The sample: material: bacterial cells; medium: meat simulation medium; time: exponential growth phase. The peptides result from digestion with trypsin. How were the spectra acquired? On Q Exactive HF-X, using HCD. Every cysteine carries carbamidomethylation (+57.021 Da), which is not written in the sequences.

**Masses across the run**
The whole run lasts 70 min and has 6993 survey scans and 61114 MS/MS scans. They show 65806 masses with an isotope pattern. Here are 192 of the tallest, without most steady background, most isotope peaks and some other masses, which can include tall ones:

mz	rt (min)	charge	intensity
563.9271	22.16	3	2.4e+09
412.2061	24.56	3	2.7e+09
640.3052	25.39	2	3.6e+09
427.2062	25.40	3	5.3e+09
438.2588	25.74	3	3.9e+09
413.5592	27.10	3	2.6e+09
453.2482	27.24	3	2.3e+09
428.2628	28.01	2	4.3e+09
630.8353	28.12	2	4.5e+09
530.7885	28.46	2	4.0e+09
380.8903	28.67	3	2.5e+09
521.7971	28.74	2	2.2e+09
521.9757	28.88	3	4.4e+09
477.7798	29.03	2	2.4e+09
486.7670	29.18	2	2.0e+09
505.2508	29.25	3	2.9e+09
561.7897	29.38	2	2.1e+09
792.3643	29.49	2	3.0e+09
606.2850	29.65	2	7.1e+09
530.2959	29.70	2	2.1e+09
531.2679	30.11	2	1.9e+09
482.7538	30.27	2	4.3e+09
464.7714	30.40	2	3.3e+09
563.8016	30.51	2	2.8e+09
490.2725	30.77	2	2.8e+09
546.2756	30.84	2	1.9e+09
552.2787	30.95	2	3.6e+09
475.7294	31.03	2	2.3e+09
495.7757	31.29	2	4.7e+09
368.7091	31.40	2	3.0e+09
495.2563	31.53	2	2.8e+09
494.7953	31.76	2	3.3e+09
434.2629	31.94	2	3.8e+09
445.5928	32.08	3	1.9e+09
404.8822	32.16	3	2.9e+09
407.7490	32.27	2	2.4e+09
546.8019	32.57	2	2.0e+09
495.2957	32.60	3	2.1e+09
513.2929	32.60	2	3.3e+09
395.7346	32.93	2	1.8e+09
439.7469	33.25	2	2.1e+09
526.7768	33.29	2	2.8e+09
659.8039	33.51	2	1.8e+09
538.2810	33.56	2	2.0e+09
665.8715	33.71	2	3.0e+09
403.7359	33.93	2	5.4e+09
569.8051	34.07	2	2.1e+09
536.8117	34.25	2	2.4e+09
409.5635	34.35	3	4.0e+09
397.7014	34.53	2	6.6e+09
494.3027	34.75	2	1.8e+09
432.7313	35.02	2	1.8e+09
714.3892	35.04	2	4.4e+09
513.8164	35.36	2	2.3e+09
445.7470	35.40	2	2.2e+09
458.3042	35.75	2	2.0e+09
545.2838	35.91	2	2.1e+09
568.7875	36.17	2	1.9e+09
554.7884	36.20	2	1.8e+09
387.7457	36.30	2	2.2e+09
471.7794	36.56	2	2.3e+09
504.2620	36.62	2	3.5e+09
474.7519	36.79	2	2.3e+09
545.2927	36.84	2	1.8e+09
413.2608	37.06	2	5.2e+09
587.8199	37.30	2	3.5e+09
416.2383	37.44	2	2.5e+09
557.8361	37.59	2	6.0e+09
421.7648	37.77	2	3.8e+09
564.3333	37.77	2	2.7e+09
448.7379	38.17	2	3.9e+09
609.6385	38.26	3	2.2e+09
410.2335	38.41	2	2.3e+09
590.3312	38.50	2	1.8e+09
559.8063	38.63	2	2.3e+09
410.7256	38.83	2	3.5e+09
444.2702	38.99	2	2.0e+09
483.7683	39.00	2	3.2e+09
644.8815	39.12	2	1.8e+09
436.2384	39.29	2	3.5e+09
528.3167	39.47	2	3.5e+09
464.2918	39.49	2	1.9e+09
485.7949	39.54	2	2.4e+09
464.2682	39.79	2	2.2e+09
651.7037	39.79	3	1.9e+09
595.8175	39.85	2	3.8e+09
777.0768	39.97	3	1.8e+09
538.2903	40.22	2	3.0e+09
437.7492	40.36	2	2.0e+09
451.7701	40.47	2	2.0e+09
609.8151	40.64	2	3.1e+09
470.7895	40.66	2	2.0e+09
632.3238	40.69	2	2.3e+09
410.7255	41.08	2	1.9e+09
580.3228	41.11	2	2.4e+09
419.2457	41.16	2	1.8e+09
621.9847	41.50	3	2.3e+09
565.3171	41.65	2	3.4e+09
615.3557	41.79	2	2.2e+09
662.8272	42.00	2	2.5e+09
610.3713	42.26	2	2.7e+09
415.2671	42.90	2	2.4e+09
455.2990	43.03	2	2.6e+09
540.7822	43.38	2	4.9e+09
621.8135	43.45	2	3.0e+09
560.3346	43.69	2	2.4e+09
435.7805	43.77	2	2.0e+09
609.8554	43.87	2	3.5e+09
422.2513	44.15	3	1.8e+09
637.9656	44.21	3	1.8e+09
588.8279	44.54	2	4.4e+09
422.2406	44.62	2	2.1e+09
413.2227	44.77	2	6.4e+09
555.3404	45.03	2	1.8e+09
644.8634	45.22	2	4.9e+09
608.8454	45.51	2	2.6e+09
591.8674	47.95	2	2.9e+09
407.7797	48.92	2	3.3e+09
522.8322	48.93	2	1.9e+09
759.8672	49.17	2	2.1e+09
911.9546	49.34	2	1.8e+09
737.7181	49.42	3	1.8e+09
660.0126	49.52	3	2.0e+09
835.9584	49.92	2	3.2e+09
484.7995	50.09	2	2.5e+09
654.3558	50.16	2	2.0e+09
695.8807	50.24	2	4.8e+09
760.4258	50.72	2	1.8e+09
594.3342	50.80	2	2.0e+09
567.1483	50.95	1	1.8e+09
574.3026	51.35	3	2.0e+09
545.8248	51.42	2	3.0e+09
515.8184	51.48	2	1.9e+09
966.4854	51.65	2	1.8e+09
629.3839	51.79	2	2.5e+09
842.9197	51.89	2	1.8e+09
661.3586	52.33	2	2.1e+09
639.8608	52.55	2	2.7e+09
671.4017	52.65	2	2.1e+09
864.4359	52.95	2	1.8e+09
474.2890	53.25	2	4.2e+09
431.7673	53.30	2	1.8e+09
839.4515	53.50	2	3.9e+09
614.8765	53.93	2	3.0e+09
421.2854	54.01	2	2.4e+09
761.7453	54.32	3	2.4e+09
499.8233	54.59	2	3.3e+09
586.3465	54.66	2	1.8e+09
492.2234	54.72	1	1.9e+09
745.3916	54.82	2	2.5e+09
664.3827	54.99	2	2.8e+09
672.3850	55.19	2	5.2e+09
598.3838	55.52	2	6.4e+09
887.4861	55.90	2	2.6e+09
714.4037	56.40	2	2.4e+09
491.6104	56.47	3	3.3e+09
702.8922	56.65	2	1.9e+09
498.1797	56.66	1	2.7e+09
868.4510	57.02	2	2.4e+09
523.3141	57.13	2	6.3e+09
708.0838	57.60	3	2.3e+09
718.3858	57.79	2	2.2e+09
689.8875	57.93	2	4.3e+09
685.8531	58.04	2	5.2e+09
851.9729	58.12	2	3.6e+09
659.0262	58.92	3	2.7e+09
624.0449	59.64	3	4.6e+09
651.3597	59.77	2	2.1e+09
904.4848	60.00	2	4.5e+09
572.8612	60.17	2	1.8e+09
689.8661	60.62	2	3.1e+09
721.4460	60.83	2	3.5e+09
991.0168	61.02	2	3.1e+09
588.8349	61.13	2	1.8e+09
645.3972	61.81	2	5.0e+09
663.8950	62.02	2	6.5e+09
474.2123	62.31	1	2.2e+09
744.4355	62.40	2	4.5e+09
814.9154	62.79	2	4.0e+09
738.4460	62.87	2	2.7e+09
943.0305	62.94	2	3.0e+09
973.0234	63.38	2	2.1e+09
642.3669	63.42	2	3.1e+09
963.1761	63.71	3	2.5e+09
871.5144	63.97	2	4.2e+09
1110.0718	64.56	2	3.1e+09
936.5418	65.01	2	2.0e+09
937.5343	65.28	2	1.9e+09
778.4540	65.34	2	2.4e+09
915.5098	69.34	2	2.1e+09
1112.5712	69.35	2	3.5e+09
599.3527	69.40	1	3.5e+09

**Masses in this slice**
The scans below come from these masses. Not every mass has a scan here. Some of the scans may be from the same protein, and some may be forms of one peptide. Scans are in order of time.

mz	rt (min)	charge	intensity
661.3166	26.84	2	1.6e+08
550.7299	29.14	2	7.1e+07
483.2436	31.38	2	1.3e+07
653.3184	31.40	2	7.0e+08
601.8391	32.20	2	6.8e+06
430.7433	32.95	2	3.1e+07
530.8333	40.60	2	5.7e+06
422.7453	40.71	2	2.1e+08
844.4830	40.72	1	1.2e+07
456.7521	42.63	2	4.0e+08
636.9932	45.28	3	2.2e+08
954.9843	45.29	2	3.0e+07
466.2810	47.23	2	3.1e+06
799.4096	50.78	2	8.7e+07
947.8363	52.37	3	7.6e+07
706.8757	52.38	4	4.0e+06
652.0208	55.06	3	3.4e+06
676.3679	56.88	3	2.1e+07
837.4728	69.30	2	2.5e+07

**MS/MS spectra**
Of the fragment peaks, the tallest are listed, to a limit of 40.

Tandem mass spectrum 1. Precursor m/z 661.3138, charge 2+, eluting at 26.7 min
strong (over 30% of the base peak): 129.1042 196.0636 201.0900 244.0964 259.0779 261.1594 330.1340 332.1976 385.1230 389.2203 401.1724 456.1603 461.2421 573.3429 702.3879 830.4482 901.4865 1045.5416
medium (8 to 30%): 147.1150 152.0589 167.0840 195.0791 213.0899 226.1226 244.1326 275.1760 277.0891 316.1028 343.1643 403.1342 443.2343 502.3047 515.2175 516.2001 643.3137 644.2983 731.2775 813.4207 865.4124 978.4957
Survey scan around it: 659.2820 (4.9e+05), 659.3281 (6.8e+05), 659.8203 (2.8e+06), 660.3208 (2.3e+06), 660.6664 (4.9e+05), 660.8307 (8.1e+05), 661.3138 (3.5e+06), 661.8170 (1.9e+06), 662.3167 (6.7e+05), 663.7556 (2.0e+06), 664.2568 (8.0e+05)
Shortlist:
* EM[Oxidation]GSAQEALNQK (99%)
Fragment assignments: {"129.1042": "y1-H2O", "147.1150": "y1", "213.0899": "b2-CH4SO", "259.0779": "b2-H2O", "275.1760": "y2", "277.0891": "b2", "316.1028": "b3-H2O", "389.2203": "y3", "403.1342": "b4-H2O", "502.3047": "y4", "573.3429": "y5", "702.3879": "y6", "731.2775": "b7-H2O", "813.4207": "y7-NH3", "830.4482": "y7", "901.4865": "y8", "1045.5416": "y10"}

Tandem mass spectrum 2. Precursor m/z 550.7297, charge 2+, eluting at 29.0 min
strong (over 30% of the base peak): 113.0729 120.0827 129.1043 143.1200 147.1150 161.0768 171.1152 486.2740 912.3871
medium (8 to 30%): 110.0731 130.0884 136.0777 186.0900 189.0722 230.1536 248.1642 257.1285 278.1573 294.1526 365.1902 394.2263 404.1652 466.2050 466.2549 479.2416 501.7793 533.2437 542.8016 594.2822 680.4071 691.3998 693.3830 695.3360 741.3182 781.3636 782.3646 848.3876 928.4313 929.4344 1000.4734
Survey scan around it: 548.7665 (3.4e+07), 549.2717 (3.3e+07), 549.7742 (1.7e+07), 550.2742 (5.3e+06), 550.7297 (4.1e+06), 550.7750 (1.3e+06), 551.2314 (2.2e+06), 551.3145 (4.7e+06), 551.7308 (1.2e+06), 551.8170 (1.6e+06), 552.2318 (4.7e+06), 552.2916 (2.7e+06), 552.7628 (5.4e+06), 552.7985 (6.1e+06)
Shortlist:
* GMGNM[Oxidation]QGMMK (98%)
Fragment assignments: {"129.1043": "y1-H2O", "130.0884": "y1-NH3", "147.1150": "y1", "161.0768": "a2", "189.0722": "b2", "278.1573": "y2", "594.2822": "y5", "741.3182": "y6", "848.3876": "y8-CH4SO", "912.3871": "y8"}

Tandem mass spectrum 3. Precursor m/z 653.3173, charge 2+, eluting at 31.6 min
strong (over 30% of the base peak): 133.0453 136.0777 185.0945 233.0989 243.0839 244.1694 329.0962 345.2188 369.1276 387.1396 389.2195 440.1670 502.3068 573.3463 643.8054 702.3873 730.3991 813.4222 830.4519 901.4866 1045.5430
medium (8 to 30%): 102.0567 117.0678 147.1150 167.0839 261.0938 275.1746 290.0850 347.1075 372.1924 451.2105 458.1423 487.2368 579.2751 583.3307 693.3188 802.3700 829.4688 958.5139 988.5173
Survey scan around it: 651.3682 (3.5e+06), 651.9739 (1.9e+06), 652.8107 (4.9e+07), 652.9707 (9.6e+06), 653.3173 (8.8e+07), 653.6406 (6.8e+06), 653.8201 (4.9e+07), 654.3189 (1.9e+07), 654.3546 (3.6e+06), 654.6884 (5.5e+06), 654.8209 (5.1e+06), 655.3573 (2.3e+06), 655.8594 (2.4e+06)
Compared with scan 1, the neutral mass is about 15.99 Da lighter. Recurring here: that scan's y2, y3, y4, y5, y6, y7, y8 and y10. Moved by the same mass: that scan's b2 to 261.0938.
Shortlist:
* EMGSAQEALNQK (99%)
Fragment assignments: {"102.0567": "a1", "147.1150": "y1", "233.0989": "a2", "243.0839": "b2-H2O", "261.0938": "b2", "275.1746": "y2", "372.1924": "y3-NH3", "387.1396": "b4-H2O", "389.2195": "y3", "502.3068": "y4", "573.3463": "y5", "702.3873": "y6", "813.4222": "y7-NH3", "830.4519": "y7", "901.4866": "y8", "988.5173": "y9", "1045.5430": "y10"}

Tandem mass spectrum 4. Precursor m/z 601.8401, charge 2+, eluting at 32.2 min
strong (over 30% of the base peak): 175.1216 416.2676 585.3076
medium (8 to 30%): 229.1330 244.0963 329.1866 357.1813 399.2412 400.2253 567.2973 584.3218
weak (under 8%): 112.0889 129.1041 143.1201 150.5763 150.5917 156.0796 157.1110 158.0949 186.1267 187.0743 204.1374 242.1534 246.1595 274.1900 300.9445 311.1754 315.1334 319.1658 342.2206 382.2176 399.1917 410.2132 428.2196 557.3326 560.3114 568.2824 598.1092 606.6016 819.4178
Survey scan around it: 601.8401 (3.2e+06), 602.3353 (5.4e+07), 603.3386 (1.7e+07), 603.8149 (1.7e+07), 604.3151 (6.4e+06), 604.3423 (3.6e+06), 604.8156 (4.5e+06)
Shortlist:
* KAALGPAFNEGK (60%)
Fragment assignments: {"204.1374": "y2"}

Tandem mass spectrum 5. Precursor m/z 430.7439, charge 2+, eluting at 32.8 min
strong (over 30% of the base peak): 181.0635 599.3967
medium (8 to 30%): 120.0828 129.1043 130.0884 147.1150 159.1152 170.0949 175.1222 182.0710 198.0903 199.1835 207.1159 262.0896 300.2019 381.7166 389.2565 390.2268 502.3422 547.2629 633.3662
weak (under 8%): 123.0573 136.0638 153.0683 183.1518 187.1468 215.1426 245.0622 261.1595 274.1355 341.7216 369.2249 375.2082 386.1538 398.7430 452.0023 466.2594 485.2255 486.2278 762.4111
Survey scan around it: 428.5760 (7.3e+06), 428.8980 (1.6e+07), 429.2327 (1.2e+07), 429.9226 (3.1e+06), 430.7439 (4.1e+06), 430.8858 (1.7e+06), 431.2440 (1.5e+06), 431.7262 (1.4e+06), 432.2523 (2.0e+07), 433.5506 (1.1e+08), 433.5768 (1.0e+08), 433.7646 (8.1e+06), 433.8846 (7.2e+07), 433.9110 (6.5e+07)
Shortlist:
* NM[Oxidation]PITIR (95%)
Fragment assignments: {"175.1222": "y1", "198.0903": "b2-CH4SO", "245.0622": "b2-NH3", "262.0896": "b2", "300.2019": "y5^2", "389.2565": "y3", "398.7430": "precursor-CH4SO^2", "502.3422": "y4", "599.3967": "y5"}

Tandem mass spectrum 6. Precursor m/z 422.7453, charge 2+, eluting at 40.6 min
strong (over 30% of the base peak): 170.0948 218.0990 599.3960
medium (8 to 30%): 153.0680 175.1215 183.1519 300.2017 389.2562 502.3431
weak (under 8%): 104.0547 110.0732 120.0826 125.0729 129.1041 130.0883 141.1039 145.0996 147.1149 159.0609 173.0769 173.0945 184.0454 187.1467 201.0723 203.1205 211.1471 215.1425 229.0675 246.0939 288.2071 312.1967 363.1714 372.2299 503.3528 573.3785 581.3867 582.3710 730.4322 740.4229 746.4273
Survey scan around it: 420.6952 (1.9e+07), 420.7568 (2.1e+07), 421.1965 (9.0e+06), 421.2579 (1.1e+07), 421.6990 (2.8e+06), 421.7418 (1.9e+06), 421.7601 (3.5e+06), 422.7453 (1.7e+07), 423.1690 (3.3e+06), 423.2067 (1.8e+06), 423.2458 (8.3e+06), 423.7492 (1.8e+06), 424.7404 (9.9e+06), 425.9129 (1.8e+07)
Compared with scan 5, the neutral mass is about 16.00 Da lighter. Shared peaks include that scan's y1, y3, y4, y5 and y5^2. Shifted by that mass: that scan's b2 to 246.0939.
Shortlist:
* NMPITIR (99%)
Fragment assignments: {"104.0547": "immonium M", "175.1215": "y1", "183.1519": "internal PI-CO", "187.1467": "internal IT-CO", "211.1471": "internal PI", "215.1425": "internal IT", "218.0990": "a2", "229.0675": "b2-NH3", "246.0939": "b2", "288.2071": "y2", "300.2017": "y5^2", "312.1967": "internal PIT", "372.2299": "y3-NH3", "389.2562": "y3", "502.3431": "y4", "581.3867": "y5-H2O", "582.3710": "y5-NH3", "599.3960": "y5", "730.4322": "y6"}

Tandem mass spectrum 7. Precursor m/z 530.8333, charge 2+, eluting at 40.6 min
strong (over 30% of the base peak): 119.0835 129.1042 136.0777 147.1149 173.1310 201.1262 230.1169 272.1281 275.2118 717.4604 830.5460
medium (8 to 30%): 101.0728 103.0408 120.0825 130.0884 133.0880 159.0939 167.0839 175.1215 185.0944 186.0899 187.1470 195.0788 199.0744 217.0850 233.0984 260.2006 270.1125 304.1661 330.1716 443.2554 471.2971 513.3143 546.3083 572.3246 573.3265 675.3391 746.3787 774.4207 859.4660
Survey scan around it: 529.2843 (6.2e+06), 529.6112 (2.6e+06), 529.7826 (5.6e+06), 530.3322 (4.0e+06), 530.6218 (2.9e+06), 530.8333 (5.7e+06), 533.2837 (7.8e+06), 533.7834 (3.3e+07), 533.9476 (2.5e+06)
Shortlist:
* TQLSELLKK via the M+1 peak (98%)
Fragment assignments: {"101.0728": "immonium Q", "129.1042": "y1-H2O", "130.0884": "y1-NH3", "147.1149": "y1", "230.1169": "b2", "275.2118": "y2", "330.1716": "internal LSE", "443.2554": "internal LSEL", "471.2971": "y8-NH3^2", "717.4604": "y6", "830.5460": "y7"}

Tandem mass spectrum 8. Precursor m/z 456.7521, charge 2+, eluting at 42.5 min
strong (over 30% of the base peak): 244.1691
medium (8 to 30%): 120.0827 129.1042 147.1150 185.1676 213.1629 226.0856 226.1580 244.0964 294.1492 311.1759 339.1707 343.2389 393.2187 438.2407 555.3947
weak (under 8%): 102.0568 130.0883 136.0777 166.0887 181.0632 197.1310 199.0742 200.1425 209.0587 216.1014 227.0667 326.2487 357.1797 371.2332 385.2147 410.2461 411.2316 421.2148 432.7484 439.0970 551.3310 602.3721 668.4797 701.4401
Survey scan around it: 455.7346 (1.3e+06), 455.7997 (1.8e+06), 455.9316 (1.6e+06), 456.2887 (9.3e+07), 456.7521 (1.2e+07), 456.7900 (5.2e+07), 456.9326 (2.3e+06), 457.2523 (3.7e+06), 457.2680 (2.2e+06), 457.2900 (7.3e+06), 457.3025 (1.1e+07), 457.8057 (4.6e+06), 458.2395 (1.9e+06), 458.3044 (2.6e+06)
Shortlist:
* IKEVYNF (85%)
Fragment assignments: {"120.0827": "immonium F", "136.0777": "immonium Y", "166.0887": "y1", "343.2389": "a3", "371.2332": "b3"}

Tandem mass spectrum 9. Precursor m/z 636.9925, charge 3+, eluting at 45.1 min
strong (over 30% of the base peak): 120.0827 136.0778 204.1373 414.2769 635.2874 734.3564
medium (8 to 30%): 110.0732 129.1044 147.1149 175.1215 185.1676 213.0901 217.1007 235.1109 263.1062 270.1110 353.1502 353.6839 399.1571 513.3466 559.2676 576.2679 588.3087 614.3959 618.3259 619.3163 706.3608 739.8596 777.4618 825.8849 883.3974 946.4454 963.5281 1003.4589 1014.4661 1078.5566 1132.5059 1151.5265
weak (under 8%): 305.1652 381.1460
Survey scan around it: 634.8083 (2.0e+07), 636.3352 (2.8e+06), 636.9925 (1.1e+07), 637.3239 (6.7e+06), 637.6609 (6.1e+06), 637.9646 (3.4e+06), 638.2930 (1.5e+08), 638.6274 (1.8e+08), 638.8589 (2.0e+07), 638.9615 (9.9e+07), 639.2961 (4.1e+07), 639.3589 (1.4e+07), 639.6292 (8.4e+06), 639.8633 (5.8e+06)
Shortlist:
* SFRDEVPDGEYTVPLGK (99%)
Fragment assignments: {"120.0827": "immonium F", "129.1044": "y1-H2O", "136.0778": "immonium Y", "147.1149": "y1", "204.1373": "y2", "213.0901": "internal PD", "217.1007": "b2-H2O", "235.1109": "b2", "270.1110": "internal PDG", "399.1571": "internal PDGE", "414.2769": "y4", "513.3466": "y5", "588.3087": "y11^2", "614.3959": "y6", "635.2874": "b5", "706.3608": "a6", "734.3564": "b6", "777.4618": "y7", "946.4454": "b8", "963.5281": "y9", "1003.4589": "b9", "1078.5566": "y10", "1132.5059": "b10"}

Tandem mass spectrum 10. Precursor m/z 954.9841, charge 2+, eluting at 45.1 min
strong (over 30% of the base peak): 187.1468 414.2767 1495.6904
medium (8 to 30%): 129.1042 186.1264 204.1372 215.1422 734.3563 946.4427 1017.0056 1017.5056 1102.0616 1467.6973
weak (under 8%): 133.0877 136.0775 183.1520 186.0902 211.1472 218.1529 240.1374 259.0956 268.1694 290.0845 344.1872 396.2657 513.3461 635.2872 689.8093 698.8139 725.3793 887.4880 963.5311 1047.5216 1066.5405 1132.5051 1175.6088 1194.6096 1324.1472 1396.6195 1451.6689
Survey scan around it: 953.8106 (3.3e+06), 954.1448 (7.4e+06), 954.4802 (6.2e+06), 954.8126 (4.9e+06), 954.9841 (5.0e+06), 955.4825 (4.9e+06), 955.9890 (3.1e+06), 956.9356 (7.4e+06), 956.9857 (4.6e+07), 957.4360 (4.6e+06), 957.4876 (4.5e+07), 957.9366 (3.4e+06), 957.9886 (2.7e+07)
The same neutral mass as scan 9, in a different charge state and at about the same time. The peaks in common include scan 9's b5, b6, b8, b10, y2, y4, y5 and y9.
Shortlist:
* SFRDEVPDGEYTVPLGK (90%)
Fragment assignments: {"129.1042": "y1-H2O", "136.0775": "immonium Y", "183.1520": "internal PL-CO", "186.1264": "y2-H2O", "204.1372": "y2", "211.1472": "internal PL", "268.1694": "internal PLG", "396.2657": "y4-H2O", "414.2767": "y4", "513.3461": "y5", "635.2872": "b5", "689.8093": "b12-H2O^2", "698.8139": "b12^2", "734.3563": "b6", "946.4427": "b8", "963.5311": "y9", "1132.5051": "b10", "1175.6088": "y11", "1396.6195": "b12", "1467.6973": "a13", "1495.6904": "b13"}

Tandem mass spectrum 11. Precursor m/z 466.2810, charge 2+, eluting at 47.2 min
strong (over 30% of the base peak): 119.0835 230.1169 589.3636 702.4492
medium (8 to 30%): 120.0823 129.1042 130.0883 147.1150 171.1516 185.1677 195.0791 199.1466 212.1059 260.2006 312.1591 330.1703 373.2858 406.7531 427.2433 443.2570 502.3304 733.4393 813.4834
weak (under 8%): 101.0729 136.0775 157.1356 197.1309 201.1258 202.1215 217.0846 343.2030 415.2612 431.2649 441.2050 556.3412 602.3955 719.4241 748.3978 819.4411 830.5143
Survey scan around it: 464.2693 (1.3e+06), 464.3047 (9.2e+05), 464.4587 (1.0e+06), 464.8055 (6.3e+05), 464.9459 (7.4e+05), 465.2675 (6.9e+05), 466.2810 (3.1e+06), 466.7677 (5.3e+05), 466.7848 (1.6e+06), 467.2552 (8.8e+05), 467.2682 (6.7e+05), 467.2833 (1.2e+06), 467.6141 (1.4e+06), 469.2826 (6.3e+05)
Shortlist:
* TQLSELLK (90%)
Fragment assignments: {"101.0729": "immonium Q", "129.1042": "y1-H2O", "130.0883": "y1-NH3", "147.1150": "y1", "201.1258": "internal LS", "202.1215": "a2", "212.1059": "b2-H2O", "217.0846": "internal SE", "230.1169": "b2", "260.2006": "y2", "312.1591": "internal LSE-H2O", "330.1703": "internal LSE", "343.2030": "b3", "373.2858": "y3", "406.7531": "y7-H2O^2", "443.2570": "internal LSEL", "502.3304": "y4", "589.3636": "y5", "702.4492": "y6", "813.4834": "y7-NH3", "830.5143": "y7"}

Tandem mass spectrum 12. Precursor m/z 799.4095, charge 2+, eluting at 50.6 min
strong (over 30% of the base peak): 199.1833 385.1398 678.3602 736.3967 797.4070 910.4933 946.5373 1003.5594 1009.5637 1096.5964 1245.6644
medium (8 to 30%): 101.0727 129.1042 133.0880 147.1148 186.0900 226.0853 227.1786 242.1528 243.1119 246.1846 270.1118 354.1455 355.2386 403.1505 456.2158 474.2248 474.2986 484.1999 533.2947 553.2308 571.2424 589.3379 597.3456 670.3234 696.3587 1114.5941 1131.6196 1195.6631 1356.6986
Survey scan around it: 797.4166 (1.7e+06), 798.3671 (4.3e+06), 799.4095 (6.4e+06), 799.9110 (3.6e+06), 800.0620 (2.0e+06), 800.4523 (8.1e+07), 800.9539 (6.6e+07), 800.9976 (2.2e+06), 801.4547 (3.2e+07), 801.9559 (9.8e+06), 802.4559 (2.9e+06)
Shortlist:
* EGTDVSVITYGAMVR (99%)
Fragment assignments: {"270.1118": "b3-H2O", "385.1398": "b4-H2O", "403.1505": "b4", "533.2947": "y5", "571.2424": "b6-H2O", "696.3587": "y6", "797.4070": "y7", "910.4933": "y8", "1009.5637": "y9", "1096.5964": "y10", "1195.6631": "y11"}

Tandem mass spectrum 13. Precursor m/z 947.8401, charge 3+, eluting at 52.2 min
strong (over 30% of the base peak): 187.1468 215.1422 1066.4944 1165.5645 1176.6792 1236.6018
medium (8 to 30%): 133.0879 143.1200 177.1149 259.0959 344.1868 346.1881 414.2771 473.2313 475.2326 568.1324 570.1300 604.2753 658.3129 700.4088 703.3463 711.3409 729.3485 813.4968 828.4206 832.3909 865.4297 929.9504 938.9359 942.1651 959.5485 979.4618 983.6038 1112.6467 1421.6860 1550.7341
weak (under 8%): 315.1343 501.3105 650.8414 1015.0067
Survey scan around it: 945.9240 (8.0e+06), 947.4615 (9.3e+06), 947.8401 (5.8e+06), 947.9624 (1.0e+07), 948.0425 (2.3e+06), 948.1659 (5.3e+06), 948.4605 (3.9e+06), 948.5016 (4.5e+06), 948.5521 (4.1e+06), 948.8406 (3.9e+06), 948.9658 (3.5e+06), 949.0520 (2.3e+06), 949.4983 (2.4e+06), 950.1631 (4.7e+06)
Shortlist:
* APFGGGVHTPELHSDNLEGLIAQSPGIK (60%)
Fragment assignments: {"414.2771": "y4", "501.3105": "y5", "700.4088": "y7", "813.4968": "y8", "865.4297": "b17^2", "929.9504": "b18^2", "942.1651": "precursor-NH3^3", "983.6038": "y10", "1015.0067": "b20^2", "1112.6467": "y11"}
Likely also present: TLEEGQAVSFEVEEGNR [z=2] - b2 215.1422, b3 344.1868, y3 346.1881, b4 473.2313, y4 475.2326, y5 604.2753, b6 658.3129, y6 703.3463, b7 729.3485, b8 828.4206, y7 832.3909, y8 979.4618, y9 1066.4944, y10 1165.5645, y11 1236.6018, y13 1421.6860, y14 1550.7341

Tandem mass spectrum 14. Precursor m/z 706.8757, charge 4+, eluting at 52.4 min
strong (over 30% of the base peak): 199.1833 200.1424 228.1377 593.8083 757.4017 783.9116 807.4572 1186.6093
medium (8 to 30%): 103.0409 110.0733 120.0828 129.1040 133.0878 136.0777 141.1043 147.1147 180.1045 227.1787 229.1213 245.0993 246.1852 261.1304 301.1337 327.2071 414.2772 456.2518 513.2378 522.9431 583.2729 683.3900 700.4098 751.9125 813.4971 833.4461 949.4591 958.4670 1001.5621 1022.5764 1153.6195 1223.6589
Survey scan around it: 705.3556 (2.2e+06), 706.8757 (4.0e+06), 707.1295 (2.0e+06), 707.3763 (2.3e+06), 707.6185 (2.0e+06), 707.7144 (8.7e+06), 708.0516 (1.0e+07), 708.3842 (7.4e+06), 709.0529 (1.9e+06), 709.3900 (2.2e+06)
Shortlist: not identified

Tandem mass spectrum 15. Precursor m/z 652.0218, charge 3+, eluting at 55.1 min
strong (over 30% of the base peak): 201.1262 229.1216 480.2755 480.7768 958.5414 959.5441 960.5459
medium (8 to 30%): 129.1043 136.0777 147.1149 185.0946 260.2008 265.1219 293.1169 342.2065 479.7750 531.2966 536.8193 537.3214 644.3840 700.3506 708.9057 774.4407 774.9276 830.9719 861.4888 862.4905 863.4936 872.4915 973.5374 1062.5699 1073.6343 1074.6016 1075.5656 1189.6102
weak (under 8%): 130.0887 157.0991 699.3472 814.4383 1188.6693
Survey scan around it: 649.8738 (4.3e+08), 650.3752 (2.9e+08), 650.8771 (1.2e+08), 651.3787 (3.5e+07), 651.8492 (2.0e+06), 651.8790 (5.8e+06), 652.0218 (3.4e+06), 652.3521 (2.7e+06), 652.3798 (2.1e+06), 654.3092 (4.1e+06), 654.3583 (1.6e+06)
Shortlist: unknown

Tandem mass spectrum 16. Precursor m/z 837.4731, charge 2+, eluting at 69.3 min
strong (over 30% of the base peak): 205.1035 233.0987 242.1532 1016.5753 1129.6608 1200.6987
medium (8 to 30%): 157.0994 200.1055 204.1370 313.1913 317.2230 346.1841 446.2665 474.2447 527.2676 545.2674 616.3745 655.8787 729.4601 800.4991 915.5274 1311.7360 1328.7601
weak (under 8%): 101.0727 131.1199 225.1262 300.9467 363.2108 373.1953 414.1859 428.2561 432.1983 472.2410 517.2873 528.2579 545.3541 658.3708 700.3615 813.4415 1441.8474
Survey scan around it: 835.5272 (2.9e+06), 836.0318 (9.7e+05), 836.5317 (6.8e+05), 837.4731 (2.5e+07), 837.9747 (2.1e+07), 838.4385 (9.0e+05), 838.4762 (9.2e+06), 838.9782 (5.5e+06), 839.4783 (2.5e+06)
Shortlist:
* TMIQAITDALAVELGK (99%)
Fragment assignments: {"101.0727": "immonium Q", "200.1055": "internal QA", "204.1370": "y2", "205.1035": "a2", "233.0987": "b2", "242.1532": "internal IQ", "313.1913": "internal IQA", "317.2230": "y3", "346.1841": "b3", "373.1953": "internal MIQ", "428.2561": "y4-H2O", "446.2665": "y4", "474.2447": "b4", "527.2676": "b5-H2O", "528.2579": "b5-NH3", "616.3745": "y6", "655.8787": "y13-H2O^2", "658.3708": "b6", "729.4601": "y7", "800.4991": "y8", "915.5274": "y9", "1016.5753": "y10", "1129.6608": "y11", "1200.6987": "y12", "1311.7360": "y13-NH3", "1328.7601": "y13", "1441.8474": "y14"}

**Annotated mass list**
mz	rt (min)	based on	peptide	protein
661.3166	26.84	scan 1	EM[Oxidation]GSAQEALNQK	Nucleoid-associated protein CKN69_07405 (A0A2R7ZQV8)
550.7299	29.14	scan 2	GMGNM[Oxidation]QGMMK	Nucleoid-associated protein CKN69_07405 (A0A2R7ZQV8)
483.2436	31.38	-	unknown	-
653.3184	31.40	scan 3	EMGSAQEALNQK	Nucleoid-associated protein CKN69_07405 (A0A2R7ZQV8)
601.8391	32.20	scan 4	KAALGPAFNEGK (uncertain)	gshAB, if the peptide is right
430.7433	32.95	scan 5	NM[Oxidation]PITIR	Alpha-ketoacid dehydrogenase subunit beta (A0A2R8A1G3)
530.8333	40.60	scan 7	TQLSELLKK via the M+1 peak	gshAB
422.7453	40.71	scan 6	NMPITIR	Alpha-ketoacid dehydrogenase subunit beta (A0A2R8A1G3)
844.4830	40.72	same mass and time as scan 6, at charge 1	NMPITIR	Alpha-ketoacid dehydrogenase subunit beta (A0A2R8A1G3)
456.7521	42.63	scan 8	IKEVYNF	Alpha-ketoacid dehydrogenase subunit beta (A0A2R8A1G3)
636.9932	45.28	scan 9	SFRDEVPDGEYTVPLGK	Alpha-ketoacid dehydrogenase subunit beta (A0A2R8A1G3)
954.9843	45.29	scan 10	SFRDEVPDGEYTVPLGK	Alpha-ketoacid dehydrogenase subunit beta (A0A2R8A1G3)
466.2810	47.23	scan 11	TQLSELLK	gshAB
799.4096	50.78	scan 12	EGTDVSVITYGAMVR	Alpha-ketoacid dehydrogenase subunit beta (A0A2R8A1G3)
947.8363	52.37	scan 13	APFGGGVHTPELHSDNLEGLIAQSPGIK (uncertain)	Alpha-ketoacid dehydrogenase subunit beta (A0A2R8A1G3), if the peptide is right
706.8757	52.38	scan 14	unknown	-
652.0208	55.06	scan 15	unknown	-
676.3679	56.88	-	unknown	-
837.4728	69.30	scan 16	TMIQAITDALAVELGK	Alpha-ketoacid dehydrogenase subunit beta (A0A2R8A1G3)

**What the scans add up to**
- Scans 1, 2 and 3: 2 peptides of Nucleoid-associated protein CKN69_07405 (CKN69_07405, A0A2R7ZQV8). These scans cover residues 3-12 and 20-31 of its 103 residues.
- Scans 5, 6, 8, 9, 10, 12 and 16: 5 peptides of Alpha-ketoacid dehydrogenase subunit beta (CKN69_11245, A0A2R8A1G3). These scans cover residues 5-20, 110-116, 179-195, 201-215 and 319-325 of its 325 residues. Scan 13 may belong here too.
- Scans 7 and 11: 2 peptides of Glutathione biosynthesis bifunctional protein GshAB (gshAB, A0A7Z8CXN3). These scans cover residues 2-10 of its 767 residues. Scan 4 may belong here too.